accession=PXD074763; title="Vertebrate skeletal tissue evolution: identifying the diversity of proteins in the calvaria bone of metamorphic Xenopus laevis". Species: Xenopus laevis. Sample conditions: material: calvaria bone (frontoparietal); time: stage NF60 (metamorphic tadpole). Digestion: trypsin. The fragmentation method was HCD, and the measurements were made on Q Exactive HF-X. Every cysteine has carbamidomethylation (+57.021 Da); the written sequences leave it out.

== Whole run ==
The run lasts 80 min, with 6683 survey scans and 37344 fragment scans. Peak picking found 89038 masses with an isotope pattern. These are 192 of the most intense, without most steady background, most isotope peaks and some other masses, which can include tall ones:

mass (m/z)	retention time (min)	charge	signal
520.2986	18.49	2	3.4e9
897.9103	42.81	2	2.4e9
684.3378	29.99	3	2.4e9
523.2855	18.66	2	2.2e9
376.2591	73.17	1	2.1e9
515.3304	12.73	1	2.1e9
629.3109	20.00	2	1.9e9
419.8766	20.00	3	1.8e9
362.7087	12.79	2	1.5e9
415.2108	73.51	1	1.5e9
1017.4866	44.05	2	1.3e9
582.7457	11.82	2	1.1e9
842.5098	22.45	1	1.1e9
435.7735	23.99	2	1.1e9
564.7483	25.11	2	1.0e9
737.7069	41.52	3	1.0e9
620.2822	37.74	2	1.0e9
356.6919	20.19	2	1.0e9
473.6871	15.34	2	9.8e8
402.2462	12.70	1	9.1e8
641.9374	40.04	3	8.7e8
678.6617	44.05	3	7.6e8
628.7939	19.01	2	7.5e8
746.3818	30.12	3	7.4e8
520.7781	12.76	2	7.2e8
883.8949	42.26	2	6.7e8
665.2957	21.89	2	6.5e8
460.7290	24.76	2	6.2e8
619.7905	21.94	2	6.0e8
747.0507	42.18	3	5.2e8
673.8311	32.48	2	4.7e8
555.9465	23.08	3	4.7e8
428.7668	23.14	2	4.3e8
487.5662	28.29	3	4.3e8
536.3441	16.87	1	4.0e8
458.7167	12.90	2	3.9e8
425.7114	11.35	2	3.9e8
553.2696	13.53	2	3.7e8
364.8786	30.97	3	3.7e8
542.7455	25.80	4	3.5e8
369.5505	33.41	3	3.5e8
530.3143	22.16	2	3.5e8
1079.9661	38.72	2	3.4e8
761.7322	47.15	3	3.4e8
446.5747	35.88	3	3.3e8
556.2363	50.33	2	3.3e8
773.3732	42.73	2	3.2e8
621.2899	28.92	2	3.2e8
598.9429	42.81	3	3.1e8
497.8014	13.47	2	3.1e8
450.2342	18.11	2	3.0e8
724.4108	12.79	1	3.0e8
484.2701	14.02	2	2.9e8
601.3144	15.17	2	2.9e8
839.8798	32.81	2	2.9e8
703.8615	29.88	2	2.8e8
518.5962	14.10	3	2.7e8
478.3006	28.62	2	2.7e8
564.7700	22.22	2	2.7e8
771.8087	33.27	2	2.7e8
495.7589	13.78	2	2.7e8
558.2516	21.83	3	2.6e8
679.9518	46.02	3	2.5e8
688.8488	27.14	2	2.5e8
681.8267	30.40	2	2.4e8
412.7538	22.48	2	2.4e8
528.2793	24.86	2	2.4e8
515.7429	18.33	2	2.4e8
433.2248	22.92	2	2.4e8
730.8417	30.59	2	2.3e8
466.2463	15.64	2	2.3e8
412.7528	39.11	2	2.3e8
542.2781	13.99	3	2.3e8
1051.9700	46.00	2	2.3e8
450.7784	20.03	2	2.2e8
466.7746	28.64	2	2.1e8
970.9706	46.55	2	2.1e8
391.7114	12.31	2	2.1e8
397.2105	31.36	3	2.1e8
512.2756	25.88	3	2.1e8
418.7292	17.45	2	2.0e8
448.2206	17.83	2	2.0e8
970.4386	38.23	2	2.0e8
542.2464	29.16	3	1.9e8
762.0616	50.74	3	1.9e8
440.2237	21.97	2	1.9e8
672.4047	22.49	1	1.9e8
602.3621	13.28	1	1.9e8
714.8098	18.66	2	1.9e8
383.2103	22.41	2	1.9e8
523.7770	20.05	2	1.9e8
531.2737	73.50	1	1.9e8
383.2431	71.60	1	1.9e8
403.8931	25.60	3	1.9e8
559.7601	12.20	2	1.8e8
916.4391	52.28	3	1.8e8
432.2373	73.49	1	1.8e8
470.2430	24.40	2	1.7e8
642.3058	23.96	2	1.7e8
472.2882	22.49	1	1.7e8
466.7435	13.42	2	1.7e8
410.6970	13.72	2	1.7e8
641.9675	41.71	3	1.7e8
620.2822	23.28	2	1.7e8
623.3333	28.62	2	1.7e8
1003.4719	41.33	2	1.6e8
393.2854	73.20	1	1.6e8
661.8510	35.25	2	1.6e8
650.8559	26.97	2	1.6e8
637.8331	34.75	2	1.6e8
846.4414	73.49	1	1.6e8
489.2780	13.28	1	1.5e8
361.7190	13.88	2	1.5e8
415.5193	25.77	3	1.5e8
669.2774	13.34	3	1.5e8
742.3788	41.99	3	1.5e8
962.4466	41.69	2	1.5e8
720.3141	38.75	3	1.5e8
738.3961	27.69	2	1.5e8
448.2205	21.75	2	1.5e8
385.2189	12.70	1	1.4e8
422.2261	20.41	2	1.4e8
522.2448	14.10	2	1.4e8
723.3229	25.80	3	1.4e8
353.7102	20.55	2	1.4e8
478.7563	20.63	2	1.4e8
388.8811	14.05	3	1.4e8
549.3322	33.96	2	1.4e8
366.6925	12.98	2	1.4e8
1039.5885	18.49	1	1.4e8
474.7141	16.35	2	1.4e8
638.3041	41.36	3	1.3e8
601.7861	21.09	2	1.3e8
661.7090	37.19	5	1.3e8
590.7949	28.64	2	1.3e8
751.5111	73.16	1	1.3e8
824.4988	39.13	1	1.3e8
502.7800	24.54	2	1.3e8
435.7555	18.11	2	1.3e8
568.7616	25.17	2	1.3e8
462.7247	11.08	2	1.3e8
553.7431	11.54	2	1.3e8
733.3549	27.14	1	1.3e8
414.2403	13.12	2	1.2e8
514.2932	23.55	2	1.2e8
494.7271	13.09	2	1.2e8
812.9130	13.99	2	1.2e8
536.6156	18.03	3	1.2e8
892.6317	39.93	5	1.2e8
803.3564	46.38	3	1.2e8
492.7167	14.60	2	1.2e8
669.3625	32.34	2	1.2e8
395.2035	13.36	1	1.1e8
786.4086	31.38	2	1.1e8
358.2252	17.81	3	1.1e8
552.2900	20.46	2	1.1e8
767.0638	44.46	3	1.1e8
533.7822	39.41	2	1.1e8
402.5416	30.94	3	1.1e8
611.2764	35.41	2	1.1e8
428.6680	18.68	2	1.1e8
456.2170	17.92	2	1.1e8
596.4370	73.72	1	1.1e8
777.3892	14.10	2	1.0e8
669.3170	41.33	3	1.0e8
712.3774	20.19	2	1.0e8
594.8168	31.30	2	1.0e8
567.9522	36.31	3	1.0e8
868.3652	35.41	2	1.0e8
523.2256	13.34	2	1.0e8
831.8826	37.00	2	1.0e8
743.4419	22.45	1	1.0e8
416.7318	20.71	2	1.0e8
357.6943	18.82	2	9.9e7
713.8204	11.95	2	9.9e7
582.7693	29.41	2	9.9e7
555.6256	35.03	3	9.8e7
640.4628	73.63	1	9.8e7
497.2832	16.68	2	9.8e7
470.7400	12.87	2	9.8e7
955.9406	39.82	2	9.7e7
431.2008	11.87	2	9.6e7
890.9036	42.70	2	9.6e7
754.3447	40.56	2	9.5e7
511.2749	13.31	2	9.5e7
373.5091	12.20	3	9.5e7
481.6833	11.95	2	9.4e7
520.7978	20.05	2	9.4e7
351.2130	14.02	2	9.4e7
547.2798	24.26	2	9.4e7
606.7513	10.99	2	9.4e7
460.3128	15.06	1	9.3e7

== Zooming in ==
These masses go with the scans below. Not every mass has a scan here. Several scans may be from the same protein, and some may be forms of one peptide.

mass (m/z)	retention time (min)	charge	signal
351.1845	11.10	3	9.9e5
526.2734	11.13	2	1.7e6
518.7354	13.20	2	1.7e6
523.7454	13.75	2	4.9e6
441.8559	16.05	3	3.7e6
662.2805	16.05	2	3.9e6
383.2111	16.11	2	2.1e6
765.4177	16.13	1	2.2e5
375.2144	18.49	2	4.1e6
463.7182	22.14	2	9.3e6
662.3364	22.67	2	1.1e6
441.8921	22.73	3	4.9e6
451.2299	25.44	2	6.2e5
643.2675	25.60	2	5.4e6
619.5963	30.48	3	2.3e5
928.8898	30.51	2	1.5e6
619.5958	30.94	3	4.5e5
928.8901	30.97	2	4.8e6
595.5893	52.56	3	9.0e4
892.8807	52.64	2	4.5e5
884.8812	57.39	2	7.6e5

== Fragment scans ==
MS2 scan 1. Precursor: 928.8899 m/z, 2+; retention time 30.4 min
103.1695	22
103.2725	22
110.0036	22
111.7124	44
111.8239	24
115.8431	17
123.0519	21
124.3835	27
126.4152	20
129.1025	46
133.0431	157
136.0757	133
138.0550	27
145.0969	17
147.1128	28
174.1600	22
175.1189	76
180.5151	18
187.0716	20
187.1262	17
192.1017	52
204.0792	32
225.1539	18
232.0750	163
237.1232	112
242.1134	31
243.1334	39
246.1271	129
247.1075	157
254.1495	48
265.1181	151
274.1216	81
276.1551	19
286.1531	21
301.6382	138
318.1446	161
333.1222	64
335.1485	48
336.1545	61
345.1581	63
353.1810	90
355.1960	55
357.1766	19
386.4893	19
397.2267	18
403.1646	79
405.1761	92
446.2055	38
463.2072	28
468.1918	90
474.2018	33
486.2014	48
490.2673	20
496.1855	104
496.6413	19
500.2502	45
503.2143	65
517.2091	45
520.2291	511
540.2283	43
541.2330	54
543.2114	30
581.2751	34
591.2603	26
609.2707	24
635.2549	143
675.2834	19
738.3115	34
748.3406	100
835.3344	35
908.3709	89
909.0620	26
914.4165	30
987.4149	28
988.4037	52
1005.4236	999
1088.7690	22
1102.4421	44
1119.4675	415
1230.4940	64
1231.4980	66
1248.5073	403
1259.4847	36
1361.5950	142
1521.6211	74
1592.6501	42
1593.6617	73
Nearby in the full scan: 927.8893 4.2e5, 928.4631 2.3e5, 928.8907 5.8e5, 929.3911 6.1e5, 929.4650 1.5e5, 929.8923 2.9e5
Leading candidate: YTACIENPCLN[Deamidated]GGACR
ID confidence: 99%
Other contenders: none
Source protein: Hepatocyte growth factor activator (hgfac.L, A0A974DXW0)
Interpreted peaks: 175.12: y1, 335.15: y2, 463.21: y4, 520.23: y5, 635.25: y6, 748.34: y7, 908.37: y8, 1005.42: y9, 503.21: y9^2+, 1119.47: y10, 1248.51: y11, 1361.60: y12, 1521.62: y13, 1592.65: y14, 265.12: b2, 336.15: b3, 496.19: b4, 609.27: b5, 738.31: b6, 988.40: y9-17, 1102.44: y10-17, 1230.49: y11-18, 247.11: b2-18, 318.14: b3-18, 591.26: b5-18, 835.33: b7-17, 237.12: a2, 468.19: a4, 581.28: a5, 204.08: int AC-28, 232.08: int AC, 243.13: int IE, 246.13: int CI-28, 274.12: int CI, 333.12: int TAC, 345.16: int ACI, 357.18: int IEN, 403.16: int CIE, 446.21: int TACI, 474.20: int ACIE, 486.20: int PCLN[Deamidated], 517.21: int CIEN, 133.04: immonium C(cam), 136.08: immonium Y, 1231.50: y11-18 M+1, 1593.66: y14 M+1

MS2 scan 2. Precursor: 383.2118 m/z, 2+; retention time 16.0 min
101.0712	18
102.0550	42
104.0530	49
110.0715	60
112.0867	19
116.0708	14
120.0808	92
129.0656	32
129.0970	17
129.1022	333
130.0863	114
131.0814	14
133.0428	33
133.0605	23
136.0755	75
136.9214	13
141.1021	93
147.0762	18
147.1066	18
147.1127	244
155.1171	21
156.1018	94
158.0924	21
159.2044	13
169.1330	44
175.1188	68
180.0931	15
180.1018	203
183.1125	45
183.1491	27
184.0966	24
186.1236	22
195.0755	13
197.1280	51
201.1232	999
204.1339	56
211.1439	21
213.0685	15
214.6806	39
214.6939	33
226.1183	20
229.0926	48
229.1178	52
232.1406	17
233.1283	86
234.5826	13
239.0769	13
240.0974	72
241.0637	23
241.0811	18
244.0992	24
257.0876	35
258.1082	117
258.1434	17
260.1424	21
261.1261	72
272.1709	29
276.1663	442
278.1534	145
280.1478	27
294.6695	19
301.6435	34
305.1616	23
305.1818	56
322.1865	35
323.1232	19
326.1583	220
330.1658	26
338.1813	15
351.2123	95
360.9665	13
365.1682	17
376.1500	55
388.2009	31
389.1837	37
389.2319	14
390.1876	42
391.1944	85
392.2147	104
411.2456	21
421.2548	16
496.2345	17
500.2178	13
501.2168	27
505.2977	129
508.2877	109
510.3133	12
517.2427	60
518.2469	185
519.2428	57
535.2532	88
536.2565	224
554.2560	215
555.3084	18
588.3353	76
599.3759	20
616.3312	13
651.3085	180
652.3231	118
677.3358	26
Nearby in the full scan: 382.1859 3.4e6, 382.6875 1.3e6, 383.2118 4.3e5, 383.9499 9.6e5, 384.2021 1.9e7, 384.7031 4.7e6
Leading candidate: LM[Oxidation]ISTGK
ID confidence: 90%
Other contenders: none
Source protein: Hepatocyte growth factor activator (hgfac.L, A0A974DXW0)
Interpreted peaks: 147.11: y1, 204.13: y2, 305.18: y3, 392.21: y4, 505.30: y5, 261.13: b2, 129.10: y1-18, 130.09: y1-17, 186.12: y2-18, 588.34: y6-64, 197.13: b2-64, 233.13: a2, 351.21: p-64^2+, 104.05: immonium M

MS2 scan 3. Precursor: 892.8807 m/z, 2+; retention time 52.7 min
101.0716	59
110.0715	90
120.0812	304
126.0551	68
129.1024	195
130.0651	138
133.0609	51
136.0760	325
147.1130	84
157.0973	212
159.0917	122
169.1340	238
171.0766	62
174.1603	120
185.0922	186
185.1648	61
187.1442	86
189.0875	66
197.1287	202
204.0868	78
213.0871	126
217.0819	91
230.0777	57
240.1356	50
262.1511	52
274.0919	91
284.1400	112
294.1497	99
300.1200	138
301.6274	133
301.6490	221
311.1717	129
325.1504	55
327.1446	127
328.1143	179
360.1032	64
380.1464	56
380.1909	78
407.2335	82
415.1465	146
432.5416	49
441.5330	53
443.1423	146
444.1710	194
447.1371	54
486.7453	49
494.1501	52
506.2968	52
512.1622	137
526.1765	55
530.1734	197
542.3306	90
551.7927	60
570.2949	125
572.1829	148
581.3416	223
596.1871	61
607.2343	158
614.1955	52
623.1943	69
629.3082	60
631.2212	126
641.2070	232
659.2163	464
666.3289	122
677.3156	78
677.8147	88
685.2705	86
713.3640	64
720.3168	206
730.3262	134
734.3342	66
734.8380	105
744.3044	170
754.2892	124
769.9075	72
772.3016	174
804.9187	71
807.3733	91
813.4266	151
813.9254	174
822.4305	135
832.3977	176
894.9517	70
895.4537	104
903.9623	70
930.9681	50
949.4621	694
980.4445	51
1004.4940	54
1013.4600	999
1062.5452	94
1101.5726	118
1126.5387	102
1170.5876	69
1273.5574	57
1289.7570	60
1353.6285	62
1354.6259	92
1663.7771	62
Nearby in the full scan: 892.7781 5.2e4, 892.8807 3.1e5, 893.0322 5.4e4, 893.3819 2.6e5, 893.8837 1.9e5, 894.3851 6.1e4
Leading candidate: SPDDDEIPWCYLM[Oxidation]K
ID confidence: 99%
Other contenders: none
Source protein: Hepatocyte growth factor activator (hgfac.L, A0A974DXW0)
Interpreted peaks: 147.11: y1, 294.15: y2, 407.23: y3, 570.29: y4, 730.33: y5, 1013.46: y7, 1126.54: y8, 185.09: b2, 300.12: b3, 415.15: b4, 530.17: b5, 659.22: b6, 772.30: b7, 129.10: y1-18, 506.30: y4-64, 666.33: y5-64, 949.46: y7-64, 1062.55: y8-64, 512.16: b5-18, 641.21: b6-18, 754.29: b7-18, 157.10: a2, 631.22: a6, 744.30: a7, 328.11: int PDD, 360.10: int DDE, 443.14: int PDDD, 444.17: int PWC, 572.18: int PDDDE, 607.23: int PWCY, 685.27: int PDDDEI, 720.32: int PWCYL, 136.08: immonium Y, 159.09: immonium W

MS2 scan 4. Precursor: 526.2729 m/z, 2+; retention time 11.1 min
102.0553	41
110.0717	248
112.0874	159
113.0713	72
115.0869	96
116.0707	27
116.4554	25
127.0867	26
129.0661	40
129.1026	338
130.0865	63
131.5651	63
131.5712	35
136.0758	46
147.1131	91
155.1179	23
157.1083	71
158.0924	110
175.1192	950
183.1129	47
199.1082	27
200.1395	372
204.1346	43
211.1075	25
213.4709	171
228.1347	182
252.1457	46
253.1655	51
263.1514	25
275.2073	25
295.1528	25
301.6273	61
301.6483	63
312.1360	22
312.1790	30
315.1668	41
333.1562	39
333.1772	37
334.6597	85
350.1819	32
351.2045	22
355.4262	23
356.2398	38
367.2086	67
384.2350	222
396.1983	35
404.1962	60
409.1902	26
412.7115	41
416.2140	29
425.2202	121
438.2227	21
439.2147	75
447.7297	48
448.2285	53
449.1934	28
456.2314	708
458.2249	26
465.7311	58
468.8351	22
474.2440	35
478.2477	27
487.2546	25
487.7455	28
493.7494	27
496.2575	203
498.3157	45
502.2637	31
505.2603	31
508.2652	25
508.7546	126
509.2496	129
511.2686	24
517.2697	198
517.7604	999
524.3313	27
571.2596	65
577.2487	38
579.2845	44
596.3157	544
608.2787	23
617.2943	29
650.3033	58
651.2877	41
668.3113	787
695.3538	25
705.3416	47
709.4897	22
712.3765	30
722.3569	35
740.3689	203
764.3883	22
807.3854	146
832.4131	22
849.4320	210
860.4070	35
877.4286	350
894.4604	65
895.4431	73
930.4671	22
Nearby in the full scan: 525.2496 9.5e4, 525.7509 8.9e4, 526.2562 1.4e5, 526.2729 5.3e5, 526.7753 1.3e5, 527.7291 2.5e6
Leading candidate: NLRPDGSHR
ID confidence: 99%
Other contenders: none
Source protein: Hepatocyte growth factor activator (hgfac.L, A0A974DXW0)
Interpreted peaks: 175.12: y1, 312.18: y2, 456.23: y4, 571.26: y5, 668.31: y6, 334.66: y6^2+, 412.71: y7^2+, 228.13: b2, 384.24: b3, 596.32: b5, 740.37: b7, 877.43: b8, 439.21: b8^2+, 157.11: y1-18, 158.09: y1-17, 295.15: y2-17, 438.22: y4-18, 650.30: y6-18, 651.29: y6-17, 807.39: y7-17, 404.20: y7-17^2+, 211.11: b2-17, 367.21: b3-17, 579.28: b5-17, 722.36: b7-18, 860.41: b8-17, 200.14: a2, 356.24: a3, 712.38: a7, 849.43: a8, 517.27: p-18^2+, 517.76: p-17^2+, 110.07: immonium H, 112.09: immonium R-17

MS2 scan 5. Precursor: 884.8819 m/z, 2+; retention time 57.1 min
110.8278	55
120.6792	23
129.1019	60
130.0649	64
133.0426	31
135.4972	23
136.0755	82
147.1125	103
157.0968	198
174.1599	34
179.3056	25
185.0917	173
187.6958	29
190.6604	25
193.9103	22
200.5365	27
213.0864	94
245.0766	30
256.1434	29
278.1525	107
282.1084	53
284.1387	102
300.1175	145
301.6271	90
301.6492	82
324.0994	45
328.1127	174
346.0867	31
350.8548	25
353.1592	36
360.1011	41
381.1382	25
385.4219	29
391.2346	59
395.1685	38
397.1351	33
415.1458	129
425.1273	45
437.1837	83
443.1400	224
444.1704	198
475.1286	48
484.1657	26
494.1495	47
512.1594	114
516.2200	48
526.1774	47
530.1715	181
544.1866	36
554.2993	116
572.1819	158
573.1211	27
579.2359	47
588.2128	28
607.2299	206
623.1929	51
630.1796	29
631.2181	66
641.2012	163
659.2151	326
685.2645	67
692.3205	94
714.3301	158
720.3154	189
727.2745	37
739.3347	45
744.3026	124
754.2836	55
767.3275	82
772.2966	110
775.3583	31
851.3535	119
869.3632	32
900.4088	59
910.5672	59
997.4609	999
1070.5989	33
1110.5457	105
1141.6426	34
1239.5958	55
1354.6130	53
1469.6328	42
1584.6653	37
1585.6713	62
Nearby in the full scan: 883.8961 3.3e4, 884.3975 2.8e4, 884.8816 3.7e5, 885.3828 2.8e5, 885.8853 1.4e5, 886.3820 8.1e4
Against scan 3, this peptide measures about 16.00 Da lighter. Shared peaks include that scan's b2, b3, b4, b5, b6, b7 and y1. Shifted by that mass: scan 3's y2 to 278.15, y3 to 391.23, y4 to 554.30, y5 to 714.33, y7 to 997.46.
Leading candidate: SPDDDEIPWCYLMK
ID confidence: 99%
Other contenders: none
Source protein: Hepatocyte growth factor activator (hgfac.L, A0A974DXW0)
Interpreted peaks: 147.11: y1, 278.15: y2, 391.23: y3, 554.30: y4, 714.33: y5, 900.41: y6, 997.46: y7, 1110.55: y8, 1239.60: y9, 1354.61: y10, 1469.63: y11, 1584.67: y12, 185.09: b2, 300.12: b3, 415.15: b4, 530.17: b5, 659.22: b6, 772.30: b7, 129.10: y1-18, 282.11: b3-18, 397.14: b4-18, 512.16: b5-18, 641.20: b6-18, 754.28: b7-18, 157.10: a2, 631.22: a6, 744.30: a7, 213.09: int PD, 245.08: int DE, 256.14: int PW-28, 284.14: int PW, 324.10: int CY, 328.11: int PDD, 346.09: int DDD, 360.10: int DDE, 437.18: int CYL, 443.14: int PDDD, 444.17: int PWC, 475.13: int DDDE, 572.18: int PDDDE, 607.23: int PWCY, 685.26: int PDDDEI, 720.32: int PWCYL, 851.35: int PWCYLM, 133.04: immonium C(cam), 136.08: immonium Y, 1585.67: y12 M+1

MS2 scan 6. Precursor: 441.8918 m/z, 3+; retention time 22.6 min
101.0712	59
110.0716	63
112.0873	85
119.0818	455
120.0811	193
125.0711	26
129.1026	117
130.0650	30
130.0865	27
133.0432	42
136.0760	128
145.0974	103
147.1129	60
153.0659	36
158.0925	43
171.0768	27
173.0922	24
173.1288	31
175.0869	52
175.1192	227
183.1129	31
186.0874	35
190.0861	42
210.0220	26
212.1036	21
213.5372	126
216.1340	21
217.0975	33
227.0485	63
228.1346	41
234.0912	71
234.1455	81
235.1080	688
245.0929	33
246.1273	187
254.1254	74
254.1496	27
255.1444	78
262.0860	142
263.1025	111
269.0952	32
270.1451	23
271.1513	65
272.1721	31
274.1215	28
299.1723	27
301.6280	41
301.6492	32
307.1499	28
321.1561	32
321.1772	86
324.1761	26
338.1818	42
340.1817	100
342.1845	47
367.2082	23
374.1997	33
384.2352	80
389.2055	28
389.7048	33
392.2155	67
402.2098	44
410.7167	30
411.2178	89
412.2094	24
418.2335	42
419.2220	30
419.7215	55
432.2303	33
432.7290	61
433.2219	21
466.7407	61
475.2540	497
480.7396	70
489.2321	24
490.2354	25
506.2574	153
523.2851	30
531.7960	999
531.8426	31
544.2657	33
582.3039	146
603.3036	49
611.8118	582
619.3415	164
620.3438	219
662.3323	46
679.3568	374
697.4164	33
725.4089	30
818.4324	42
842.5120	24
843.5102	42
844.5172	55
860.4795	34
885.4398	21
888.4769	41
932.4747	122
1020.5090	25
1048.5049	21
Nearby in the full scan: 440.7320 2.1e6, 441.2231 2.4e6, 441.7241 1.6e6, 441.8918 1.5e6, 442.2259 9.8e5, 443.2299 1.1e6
Leading candidate: TCINRPPFYR
ID confidence: 99%
Other contenders: none
Source protein: Hepatocyte growth factor activator (hgfac.L, A0A974DXW0)
Interpreted peaks: 175.12: y1, 338.18: y2, 582.30: y4, 679.36: y5, 340.18: y5^2+, 418.23: y6^2+, 475.25: y7^2+, 531.80: y8^2+, 611.81: y9^2+, 262.09: b2, 158.09: y1-17, 321.16: y2-17, 662.33: y5-17, 818.43: y6-17, 932.47: y7-17, 466.74: y7-17^2+, 523.29: y8-17^2+, 603.30: y9-17^2+, 234.09: a2, 228.13: int IN, 246.13: int CI-28, 271.15: int NR, 274.12: int CI, 342.18: int PPF, 384.24: int INR, 544.27: int CINR, 112.09: immonium R-17, 120.08: immonium F, 133.04: immonium C(cam), 136.08: immonium Y

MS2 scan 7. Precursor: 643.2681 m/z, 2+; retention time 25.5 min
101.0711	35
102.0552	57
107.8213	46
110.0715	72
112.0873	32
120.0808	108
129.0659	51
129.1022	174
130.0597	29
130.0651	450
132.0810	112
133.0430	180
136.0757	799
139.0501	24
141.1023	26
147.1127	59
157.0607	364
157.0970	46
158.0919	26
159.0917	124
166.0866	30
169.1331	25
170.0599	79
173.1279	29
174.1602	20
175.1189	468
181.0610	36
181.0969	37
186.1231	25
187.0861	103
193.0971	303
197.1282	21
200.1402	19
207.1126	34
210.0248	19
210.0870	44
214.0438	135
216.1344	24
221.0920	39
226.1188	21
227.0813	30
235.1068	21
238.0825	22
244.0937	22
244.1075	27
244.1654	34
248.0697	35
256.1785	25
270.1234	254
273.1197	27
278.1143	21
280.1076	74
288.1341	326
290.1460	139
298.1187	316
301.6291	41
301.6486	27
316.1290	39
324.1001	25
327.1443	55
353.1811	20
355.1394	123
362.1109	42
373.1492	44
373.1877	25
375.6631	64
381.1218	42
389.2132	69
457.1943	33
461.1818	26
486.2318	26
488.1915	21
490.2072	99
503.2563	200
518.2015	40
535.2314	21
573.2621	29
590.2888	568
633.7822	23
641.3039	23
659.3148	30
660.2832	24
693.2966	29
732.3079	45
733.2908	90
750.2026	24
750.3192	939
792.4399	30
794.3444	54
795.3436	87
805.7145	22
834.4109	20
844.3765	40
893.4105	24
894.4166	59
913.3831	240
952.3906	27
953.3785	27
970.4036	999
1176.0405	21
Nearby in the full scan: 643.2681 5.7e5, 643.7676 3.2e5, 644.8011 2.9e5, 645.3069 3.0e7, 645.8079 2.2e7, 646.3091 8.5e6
Leading candidate: EWGYCSNVDR
ID confidence: 99%
Other contenders: none
Source protein: Hepatocyte growth factor activator (hgfac.L, A0A974DXW0)
Interpreted peaks: 175.12: y1, 290.15: y2, 389.21: y3, 503.26: y4, 590.29: y5, 750.32: y6, 375.66: y6^2+, 913.38: y7, 457.19: y7^2+, 970.40: y8, 316.13: b2, 373.15: b3, 158.09: y1-17, 273.12: y2-17, 486.23: y4-17, 573.26: y5-17, 732.31: y6-18, 733.29: y6-17, 952.39: y8-18, 953.38: y8-17, 298.12: b2-18, 355.14: b3-18, 518.20: b4-18, 102.06: a1, 288.13: a2, 193.10: int GY-28, 221.09: int GY, 244.11: int WG, 248.07: int CS, 324.10: int YC, 362.11: int CSN, 381.12: int GYC, 461.18: int CSNV, 112.09: immonium R-17, 133.04: immonium C(cam), 136.08: immonium Y, 159.09: immonium W

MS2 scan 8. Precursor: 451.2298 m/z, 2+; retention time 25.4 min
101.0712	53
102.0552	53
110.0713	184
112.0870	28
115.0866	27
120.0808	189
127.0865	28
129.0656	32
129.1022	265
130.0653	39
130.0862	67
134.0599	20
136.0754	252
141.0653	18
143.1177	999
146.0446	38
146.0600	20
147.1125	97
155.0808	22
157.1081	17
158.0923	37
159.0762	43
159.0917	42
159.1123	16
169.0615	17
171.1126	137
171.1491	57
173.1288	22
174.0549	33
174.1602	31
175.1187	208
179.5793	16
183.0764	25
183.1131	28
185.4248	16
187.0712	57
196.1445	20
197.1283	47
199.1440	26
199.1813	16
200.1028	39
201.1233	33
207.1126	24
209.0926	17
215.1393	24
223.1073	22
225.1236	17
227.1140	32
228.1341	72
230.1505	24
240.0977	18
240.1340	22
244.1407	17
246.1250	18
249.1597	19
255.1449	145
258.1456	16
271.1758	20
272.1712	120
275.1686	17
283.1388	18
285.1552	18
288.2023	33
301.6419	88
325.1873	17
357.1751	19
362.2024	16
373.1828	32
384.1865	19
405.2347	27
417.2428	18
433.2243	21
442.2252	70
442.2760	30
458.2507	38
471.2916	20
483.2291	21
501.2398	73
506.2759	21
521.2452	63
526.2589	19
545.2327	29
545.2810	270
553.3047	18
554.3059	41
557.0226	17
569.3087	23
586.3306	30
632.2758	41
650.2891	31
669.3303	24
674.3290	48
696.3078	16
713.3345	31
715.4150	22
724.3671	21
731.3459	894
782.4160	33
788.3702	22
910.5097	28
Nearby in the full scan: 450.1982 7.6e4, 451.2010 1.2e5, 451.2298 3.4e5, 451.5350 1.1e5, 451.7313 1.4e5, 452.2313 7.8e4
Leading candidate: GIGESWPR
ID confidence: 99%
Other contenders: none
Source protein: Hepatocyte growth factor activator (hgfac.L, A0A974DXW0)
Interpreted peaks: 175.12: y1, 272.17: y2, 458.25: y3, 545.28: y4, 674.33: y5, 731.35: y6, 171.11: b2, 228.13: b3, 357.18: b4, 157.11: y1-18, 158.09: y1-17, 255.14: y2-17, 713.33: y6-18, 143.12: a2, 442.23: p-18^2+, 159.08: int GE-28, 169.06: int GE-18, 187.07: int GE, 102.06: immonium E, 112.09: immonium R-17, 159.09: immonium W

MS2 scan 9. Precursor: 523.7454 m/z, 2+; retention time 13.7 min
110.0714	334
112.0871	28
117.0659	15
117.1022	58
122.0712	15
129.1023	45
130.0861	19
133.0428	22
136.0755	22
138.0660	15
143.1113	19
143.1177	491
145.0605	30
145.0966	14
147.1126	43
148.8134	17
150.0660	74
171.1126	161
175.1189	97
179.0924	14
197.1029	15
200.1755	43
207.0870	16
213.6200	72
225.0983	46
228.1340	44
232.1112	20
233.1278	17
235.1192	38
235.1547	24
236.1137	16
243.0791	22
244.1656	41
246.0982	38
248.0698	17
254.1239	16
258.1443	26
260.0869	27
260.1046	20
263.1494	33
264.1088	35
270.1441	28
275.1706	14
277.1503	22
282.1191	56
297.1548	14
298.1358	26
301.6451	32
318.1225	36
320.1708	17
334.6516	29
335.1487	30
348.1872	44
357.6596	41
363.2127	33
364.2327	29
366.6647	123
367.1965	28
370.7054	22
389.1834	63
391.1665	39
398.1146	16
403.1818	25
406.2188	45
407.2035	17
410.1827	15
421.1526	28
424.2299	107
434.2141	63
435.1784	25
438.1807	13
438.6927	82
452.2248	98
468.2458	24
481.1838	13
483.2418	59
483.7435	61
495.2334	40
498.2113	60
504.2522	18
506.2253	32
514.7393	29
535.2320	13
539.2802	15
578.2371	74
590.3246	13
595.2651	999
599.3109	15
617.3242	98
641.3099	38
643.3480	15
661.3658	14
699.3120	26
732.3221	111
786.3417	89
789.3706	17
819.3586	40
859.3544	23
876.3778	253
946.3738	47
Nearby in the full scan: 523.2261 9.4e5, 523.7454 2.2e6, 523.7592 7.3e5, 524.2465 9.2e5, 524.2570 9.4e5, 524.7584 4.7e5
Leading candidate: GLGSHPYCR
ID confidence: 98%
Other contenders: none
Source protein: a variant or close relative of Hepatocyte growth factor activator (hgfac.L, A0A974DXW0)
Interpreted peaks: 175.12: y1, 335.15: y2, 498.21: y3, 595.27: y4, 298.14: y4^2+, 732.32: y5, 366.66: y5^2+, 819.36: y6, 410.18: y6^2+, 876.38: y7, 438.69: y7^2+, 495.23: y8^2+, 171.11: b2, 228.13: b3, 452.22: b5, 318.12: y2-17, 481.18: y3-17, 578.24: y4-17, 859.35: y7-17, 297.15: b4-18, 434.21: b5-18, 143.12: a2, 424.23: a5, 514.74: p-18^2+, 117.07: int GS-28, 145.06: int GS, 197.10: int SH-28, 207.09: int SH-18, 225.10: int SH, 235.12: int HP, 258.14: int LGS, 264.11: int GSH-18, 282.12: int GSH, 421.15: int PYC, 110.07: immonium H, 112.09: immonium R-17, 133.04: immonium C(cam), 136.08: immonium Y
Apparently also in the isolation window: VCSCATGYK (2+, m/z 523.23): 147.11: y1, 260.10: b2, 367.20: y3, 468.25: y4, 539.28: y5, 699.31: y6, 786.34: y7, 946.37: y8

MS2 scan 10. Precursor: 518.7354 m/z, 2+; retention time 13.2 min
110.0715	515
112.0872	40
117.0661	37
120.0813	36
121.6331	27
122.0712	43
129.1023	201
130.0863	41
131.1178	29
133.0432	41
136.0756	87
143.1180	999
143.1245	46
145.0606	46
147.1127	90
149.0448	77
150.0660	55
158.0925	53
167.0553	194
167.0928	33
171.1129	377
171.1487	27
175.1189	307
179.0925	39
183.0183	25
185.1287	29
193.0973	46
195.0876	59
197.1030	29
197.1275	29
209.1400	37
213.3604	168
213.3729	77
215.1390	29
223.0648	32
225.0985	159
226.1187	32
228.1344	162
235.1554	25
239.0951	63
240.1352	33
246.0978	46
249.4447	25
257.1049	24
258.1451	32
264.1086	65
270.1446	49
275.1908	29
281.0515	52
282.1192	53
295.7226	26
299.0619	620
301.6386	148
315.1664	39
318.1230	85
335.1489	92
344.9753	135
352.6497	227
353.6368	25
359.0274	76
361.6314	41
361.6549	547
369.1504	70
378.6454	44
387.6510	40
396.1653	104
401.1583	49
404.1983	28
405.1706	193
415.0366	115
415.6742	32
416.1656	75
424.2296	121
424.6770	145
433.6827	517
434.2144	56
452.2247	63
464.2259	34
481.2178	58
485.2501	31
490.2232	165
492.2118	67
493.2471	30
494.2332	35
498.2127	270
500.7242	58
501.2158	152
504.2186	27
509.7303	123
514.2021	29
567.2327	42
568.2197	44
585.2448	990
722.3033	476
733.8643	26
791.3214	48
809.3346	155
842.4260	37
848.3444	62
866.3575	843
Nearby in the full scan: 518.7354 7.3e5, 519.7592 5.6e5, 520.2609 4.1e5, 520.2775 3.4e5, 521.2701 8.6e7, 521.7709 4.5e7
Leading candidate: GLGSHSYCR
ID confidence: 99%
Other contenders: none
Source protein: Hepatocyte growth factor activator (hgfac.L, A0A974DXW0)
Interpreted peaks: 175.12: y1, 335.15: y2, 498.21: y3, 585.24: y4, 722.30: y5, 361.65: y5^2+, 809.33: y6, 405.17: y6^2+, 866.36: y7, 433.68: y7^2+, 490.22: y8^2+, 171.11: b2, 228.13: b3, 315.17: b4, 452.22: b5, 158.09: y1-17, 318.12: y2-17, 567.23: y4-18, 568.22: y4-17, 352.65: y5-18^2+, 791.32: y6-18, 396.17: y6-18^2+, 848.34: y7-18, 424.68: y7-18^2+, 481.22: y8-18^2+, 434.21: b5-18, 143.12: a2, 424.23: a5, 509.73: p-18^2+, 117.07: int GS-28, 145.06: int GS, 197.10: int SH-28, 225.10: int SH, 240.14: int LGS-18, 258.15: int LGS, 264.11: int GSH-18, 282.12: int GSH, 369.15: int GSHS, 110.07: immonium H, 112.09: immonium R-17, 133.04: immonium C(cam), 136.08: immonium Y

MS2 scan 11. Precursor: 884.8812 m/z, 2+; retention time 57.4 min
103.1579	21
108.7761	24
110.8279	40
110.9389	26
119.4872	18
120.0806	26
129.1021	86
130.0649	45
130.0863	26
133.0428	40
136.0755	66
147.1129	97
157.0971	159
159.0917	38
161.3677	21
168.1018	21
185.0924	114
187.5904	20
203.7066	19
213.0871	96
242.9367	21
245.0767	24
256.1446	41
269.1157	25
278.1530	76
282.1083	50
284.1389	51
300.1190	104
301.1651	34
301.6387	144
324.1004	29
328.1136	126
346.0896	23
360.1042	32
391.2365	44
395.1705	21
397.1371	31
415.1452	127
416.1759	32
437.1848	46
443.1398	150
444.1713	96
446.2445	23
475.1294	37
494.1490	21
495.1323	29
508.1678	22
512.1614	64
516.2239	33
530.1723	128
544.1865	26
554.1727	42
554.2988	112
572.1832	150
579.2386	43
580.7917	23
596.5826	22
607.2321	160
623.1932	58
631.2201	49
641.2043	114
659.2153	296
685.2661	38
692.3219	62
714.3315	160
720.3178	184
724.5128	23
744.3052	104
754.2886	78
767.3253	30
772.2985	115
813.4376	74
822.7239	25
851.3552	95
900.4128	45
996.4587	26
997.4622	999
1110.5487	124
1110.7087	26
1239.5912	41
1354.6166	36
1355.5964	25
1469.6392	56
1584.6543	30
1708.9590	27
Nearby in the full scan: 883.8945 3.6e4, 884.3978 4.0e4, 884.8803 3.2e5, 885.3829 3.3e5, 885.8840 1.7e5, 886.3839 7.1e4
The same precursor as scan 5 and at about the same time. Shared peaks include that scan's y4, y5, y6, y7, y8, y9, y10 and y11.
Leading candidate: SPDDDEIPWCYLMK
ID confidence: 99%
Other contenders: none
Source protein: Hepatocyte growth factor activator (hgfac.L, A0A974DXW0)
Interpreted peaks: 147.11: y1, 278.15: y2, 391.24: y3, 554.30: y4, 714.33: y5, 900.41: y6, 997.46: y7, 1110.55: y8, 1239.59: y9, 1354.62: y10, 1469.64: y11, 185.09: b2, 300.12: b3, 415.15: b4, 530.17: b5, 659.22: b6, 772.30: b7, 129.10: y1-18, 130.09: y1-17, 282.11: b3-18, 397.14: b4-18, 512.16: b5-18, 641.20: b6-18, 754.29: b7-18, 157.10: a2, 631.22: a6, 744.31: a7, 213.09: int PD, 245.08: int DE, 256.14: int PW-28, 284.14: int PW, 324.10: int CY, 328.11: int PDD, 346.09: int DDD, 360.10: int DDE, 437.18: int CYL, 443.14: int PDDD, 444.17: int PWC, 475.13: int DDDE, 572.18: int PDDDE, 607.23: int PWCY, 685.27: int PDDDEI, 720.32: int PWCYL, 851.36: int PWCYLM, 133.04: immonium C(cam), 136.08: immonium Y, 159.09: immonium W

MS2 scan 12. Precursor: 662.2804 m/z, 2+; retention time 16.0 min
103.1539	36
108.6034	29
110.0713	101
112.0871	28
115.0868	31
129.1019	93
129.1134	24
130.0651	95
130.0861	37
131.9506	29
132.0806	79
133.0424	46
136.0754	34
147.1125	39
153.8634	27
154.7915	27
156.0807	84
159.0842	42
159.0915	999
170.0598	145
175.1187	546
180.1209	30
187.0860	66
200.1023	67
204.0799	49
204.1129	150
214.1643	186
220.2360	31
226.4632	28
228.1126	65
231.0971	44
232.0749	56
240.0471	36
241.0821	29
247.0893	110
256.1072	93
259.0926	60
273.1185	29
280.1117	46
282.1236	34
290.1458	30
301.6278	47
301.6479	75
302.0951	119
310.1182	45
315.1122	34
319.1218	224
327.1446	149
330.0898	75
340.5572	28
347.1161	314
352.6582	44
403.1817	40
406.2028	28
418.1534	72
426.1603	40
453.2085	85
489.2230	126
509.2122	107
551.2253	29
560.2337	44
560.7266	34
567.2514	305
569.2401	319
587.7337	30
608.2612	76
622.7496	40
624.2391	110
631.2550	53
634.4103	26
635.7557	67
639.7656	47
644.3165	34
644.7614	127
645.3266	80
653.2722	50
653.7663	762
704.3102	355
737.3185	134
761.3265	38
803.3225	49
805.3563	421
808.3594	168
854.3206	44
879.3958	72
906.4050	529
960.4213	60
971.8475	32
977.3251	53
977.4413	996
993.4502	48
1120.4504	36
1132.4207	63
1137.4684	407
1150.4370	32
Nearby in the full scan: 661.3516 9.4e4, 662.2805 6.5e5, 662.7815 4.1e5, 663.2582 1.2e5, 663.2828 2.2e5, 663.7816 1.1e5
Leading candidate: WCATTHNYDR
ID confidence: 99%
Other contenders: none
Source protein: Hepatocyte growth factor activator (hgfac.L, A0A974DXW0)
Interpreted peaks: 175.12: y1, 290.15: y2, 453.21: y3, 567.25: y4, 704.31: y5, 352.66: y5^2+, 805.36: y6, 403.18: y6^2+, 906.41: y7, 977.44: y8, 489.22: y8^2+, 1137.47: y9, 569.24: y9^2+, 347.12: b2, 418.15: b3, 273.12: y2-17, 960.42: y8-17, 1120.45: y9-17, 560.23: y9-18^2+, 560.73: y9-17^2+, 854.32: b7-17, 1132.42: b9-17, 319.12: a2, 653.27: p-18^2+, 653.77: p-17^2+, 204.08: int CA-28, 232.07: int CA, 110.07: immonium H, 112.09: immonium R-17, 129.11: immonium R, 133.04: immonium C(cam), 136.08: immonium Y, 159.09: immonium W

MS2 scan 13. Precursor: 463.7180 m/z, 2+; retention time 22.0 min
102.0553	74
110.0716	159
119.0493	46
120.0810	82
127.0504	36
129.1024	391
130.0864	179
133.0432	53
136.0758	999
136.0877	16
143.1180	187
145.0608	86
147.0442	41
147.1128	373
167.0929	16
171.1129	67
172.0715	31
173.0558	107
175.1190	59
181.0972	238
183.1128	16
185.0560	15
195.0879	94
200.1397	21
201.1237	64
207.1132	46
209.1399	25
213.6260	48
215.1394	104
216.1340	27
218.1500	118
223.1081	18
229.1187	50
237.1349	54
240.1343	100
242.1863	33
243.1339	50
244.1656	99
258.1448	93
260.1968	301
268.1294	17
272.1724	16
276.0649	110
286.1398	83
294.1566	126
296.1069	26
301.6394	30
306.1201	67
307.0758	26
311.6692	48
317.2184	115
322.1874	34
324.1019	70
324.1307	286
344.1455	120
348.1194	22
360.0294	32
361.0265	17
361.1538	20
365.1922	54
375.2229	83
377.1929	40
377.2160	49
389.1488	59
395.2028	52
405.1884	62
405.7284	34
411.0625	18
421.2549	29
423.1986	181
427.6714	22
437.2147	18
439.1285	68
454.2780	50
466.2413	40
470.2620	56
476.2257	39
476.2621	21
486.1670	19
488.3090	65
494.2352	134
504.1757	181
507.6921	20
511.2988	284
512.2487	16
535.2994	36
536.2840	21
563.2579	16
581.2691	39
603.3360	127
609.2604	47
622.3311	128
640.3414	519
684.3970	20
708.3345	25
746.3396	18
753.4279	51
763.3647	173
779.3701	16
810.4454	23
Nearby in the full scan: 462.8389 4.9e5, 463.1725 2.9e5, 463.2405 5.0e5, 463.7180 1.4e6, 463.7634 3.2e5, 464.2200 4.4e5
Leading candidate: YCDIDIK
ID confidence: 99%
Other contenders: none
Source protein: Hepatocyte growth factor activator (hgfac.L, A0A974DXW0)
Interpreted peaks: 147.11: y1, 260.20: y2, 375.22: y3, 488.31: y4, 603.34: y5, 763.36: y6, 324.10: b2, 439.13: b3, 129.10: y1-18, 130.09: y1-17, 242.19: y2-18, 746.34: y6-17, 296.11: a2, 344.15: int DID, 389.15: int CDI, 504.18: int CDID, 133.04: immonium C(cam), 136.08: immonium Y

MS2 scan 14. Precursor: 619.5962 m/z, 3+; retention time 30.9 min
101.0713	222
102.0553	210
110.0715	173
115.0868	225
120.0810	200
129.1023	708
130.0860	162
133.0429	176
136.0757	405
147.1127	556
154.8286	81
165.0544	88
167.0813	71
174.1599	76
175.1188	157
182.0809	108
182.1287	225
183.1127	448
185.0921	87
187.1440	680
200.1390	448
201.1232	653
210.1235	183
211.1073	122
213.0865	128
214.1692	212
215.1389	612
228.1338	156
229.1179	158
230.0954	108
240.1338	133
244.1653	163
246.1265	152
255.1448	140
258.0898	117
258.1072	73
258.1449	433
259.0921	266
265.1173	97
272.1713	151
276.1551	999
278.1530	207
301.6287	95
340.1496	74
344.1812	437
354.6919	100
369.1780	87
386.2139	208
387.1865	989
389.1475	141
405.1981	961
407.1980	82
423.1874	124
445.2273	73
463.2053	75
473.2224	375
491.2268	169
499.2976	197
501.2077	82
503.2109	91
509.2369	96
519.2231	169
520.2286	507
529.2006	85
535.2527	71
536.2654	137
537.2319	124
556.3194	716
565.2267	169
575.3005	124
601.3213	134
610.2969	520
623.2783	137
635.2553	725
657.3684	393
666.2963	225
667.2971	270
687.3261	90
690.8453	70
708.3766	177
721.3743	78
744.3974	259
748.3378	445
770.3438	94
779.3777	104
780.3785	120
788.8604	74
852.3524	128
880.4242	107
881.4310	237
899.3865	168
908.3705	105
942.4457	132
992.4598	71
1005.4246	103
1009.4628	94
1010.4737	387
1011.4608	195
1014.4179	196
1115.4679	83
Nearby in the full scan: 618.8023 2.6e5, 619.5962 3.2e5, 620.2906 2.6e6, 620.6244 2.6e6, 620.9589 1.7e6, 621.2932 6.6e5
The same neutral mass as scan 1, at another charge and at about the same time. The peaks in common include scan 1's y1, y4, y5, y6, y7, y8, y9 and y9^2+.
Leading candidate: YTACIENPCLN[Deamidated]GGACR
ID confidence: 90%
Other contenders: none
Source protein: Hepatocyte growth factor activator (hgfac.L, A0A974DXW0)
Interpreted peaks: 175.12: y1, 463.21: y4, 520.23: y5, 635.26: y6, 748.34: y7, 908.37: y8, 1005.42: y9, 503.21: y9^2+, 265.12: b2, 852.35: b7, 102.06: immonium E, 133.04: immonium C(cam), 136.08: immonium Y

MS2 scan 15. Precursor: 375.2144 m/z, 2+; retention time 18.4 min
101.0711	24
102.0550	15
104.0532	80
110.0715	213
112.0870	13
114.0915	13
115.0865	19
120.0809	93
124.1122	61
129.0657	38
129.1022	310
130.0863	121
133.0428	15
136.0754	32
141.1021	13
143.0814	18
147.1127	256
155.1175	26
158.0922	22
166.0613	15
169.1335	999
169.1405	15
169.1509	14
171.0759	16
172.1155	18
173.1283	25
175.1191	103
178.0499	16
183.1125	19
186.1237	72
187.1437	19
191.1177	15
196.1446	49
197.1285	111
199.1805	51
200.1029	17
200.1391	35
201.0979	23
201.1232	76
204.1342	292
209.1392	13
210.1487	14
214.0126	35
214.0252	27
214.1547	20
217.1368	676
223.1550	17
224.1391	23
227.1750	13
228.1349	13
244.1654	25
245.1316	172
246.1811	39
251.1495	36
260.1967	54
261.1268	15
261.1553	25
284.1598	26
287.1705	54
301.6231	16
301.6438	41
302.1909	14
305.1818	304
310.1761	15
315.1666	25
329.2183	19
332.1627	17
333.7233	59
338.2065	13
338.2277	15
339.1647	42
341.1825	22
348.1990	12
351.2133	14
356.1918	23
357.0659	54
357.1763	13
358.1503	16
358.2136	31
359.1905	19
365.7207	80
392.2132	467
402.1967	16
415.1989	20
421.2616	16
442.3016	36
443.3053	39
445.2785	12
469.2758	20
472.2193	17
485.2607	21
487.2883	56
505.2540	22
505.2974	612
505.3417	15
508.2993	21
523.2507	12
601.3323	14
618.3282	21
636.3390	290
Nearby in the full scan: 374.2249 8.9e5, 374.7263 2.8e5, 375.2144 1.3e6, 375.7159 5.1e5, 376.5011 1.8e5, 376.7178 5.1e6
Relative to scan 2, the neutral mass is about 15.99 Da lighter. The peaks in common include scan 2's y1, y2, y3, y4 and y5. Moved by the same mass: that scan's b2 to 245.13.
Leading candidate: LMISTGK
ID confidence: 99%
Other contenders: none
Source protein: Hepatocyte growth factor activator (hgfac.L, A0A974DXW0)
Interpreted peaks: 147.11: y1, 204.13: y2, 305.18: y3, 392.21: y4, 505.30: y5, 636.34: y6, 245.13: b2, 358.21: b3, 129.10: y1-18, 130.09: y1-17, 186.12: y2-18, 287.17: y3-18, 487.29: y5-18, 618.33: y6-18, 217.14: a2, 173.13: int IS-28, 183.11: int IS-18, 201.12: int IS, 332.16: int MIS, 359.19: int ISTG, 104.05: immonium M

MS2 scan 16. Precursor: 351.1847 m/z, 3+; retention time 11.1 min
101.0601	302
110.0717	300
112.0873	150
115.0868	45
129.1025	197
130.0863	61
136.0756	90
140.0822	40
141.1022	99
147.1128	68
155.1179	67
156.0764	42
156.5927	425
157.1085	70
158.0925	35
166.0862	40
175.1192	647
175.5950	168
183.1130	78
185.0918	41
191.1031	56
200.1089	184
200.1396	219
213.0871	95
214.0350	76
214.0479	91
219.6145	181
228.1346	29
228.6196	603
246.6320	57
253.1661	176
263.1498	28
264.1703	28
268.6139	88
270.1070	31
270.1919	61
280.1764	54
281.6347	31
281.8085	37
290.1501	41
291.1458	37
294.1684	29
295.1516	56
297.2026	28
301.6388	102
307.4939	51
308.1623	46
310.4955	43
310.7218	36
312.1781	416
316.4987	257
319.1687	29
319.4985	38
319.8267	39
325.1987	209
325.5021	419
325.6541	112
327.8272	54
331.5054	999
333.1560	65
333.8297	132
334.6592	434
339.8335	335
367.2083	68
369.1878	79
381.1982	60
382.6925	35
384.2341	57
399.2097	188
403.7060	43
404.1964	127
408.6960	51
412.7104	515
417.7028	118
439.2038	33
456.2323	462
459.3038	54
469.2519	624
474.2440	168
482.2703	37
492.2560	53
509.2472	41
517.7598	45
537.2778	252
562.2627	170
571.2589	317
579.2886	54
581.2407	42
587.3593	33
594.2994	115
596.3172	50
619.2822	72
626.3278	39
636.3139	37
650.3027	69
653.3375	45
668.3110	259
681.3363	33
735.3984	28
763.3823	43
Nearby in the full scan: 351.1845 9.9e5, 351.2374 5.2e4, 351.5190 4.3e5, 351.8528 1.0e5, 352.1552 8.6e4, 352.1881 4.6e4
Same neutral mass as scan 4, in a different charge state and at about the same time. The peaks in common include scan 4's b5, y1, y2, y4, y5, y6, y6^2+ and y7^2+.
Leading candidate: NLRPDGSHR
ID confidence: 99%
Other contenders: none
Source protein: Hepatocyte growth factor activator (hgfac.L, A0A974DXW0)
Interpreted peaks: 175.12: y1, 312.18: y2, 156.59: y2^2+, 399.21: y3, 200.11: y3^2+, 456.23: y4, 228.62: y4^2+, 571.26: y5, 668.31: y6, 334.66: y6^2+, 412.71: y7^2+, 469.25: y8^2+, 228.13: b2, 384.23: b3, 596.32: b5, 653.34: b6, 157.11: y1-18, 158.09: y1-17, 294.17: y2-18, 295.15: y2-17, 381.20: y3-18, 191.10: y3-18^2+, 439.20: y4-17, 219.61: y4-18^2+, 650.30: y6-18, 325.65: y6-18^2+, 403.71: y7-18^2+, 404.20: y7-17^2+, 367.21: b3-17, 579.29: b5-17, 290.15: b5-17^2+, 636.31: b6-17, 200.14: a2, 185.09: int PD-28, 213.09: int PD, 270.11: int PDG, 270.19: int LR, 369.19: int RPD, 482.27: int LRPD, 110.07: immonium H, 112.09: immonium R-17

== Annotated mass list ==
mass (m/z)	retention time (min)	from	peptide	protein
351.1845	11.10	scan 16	NLRPDGSHR	hgfac.L
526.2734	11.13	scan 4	NLRPDGSHR	hgfac.L
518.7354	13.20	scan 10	GLGSHSYCR	hgfac.L
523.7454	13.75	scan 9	GLGSHPYCR	a variant or close relative of hgfac.L
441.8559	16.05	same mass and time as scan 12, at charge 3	WCATTHNYDR	hgfac.L
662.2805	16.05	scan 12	WCATTHNYDR	hgfac.L
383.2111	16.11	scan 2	LM[Oxidation]ISTGK	hgfac.L
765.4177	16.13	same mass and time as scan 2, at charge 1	LM[Oxidation]ISTGK	hgfac.L
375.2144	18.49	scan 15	LMISTGK	hgfac.L
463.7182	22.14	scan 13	YCDIDIK	hgfac.L
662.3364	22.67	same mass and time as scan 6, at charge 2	TCINRPPFYR	hgfac.L
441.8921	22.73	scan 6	TCINRPPFYR	hgfac.L
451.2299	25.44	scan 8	GIGESWPR	hgfac.L
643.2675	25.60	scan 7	EWGYCSNVDR	hgfac.L
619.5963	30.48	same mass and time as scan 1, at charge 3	YTACIENPCLN[Deamidated]GGACR	hgfac.L
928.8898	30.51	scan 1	YTACIENPCLN[Deamidated]GGACR	hgfac.L
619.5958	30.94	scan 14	YTACIENPCLN[Deamidated]GGACR	hgfac.L
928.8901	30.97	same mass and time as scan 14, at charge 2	YTACIENPCLN[Deamidated]GGACR	hgfac.L
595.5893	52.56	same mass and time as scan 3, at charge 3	SPDDDEIPWCYLM[Oxidation]K	hgfac.L
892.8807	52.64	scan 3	SPDDDEIPWCYLM[Oxidation]K	hgfac.L
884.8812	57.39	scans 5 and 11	SPDDDEIPWCYLMK	hgfac.L

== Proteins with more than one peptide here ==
- Scans 1, 2, 3, 4, 5, 6, 7, 8, 9, 10, 11, 12, 13, 14, 15 and 16: 11 peptides of Hepatocyte growth factor activator (hgfac.L, A0A974DXW0) or of its close relatives.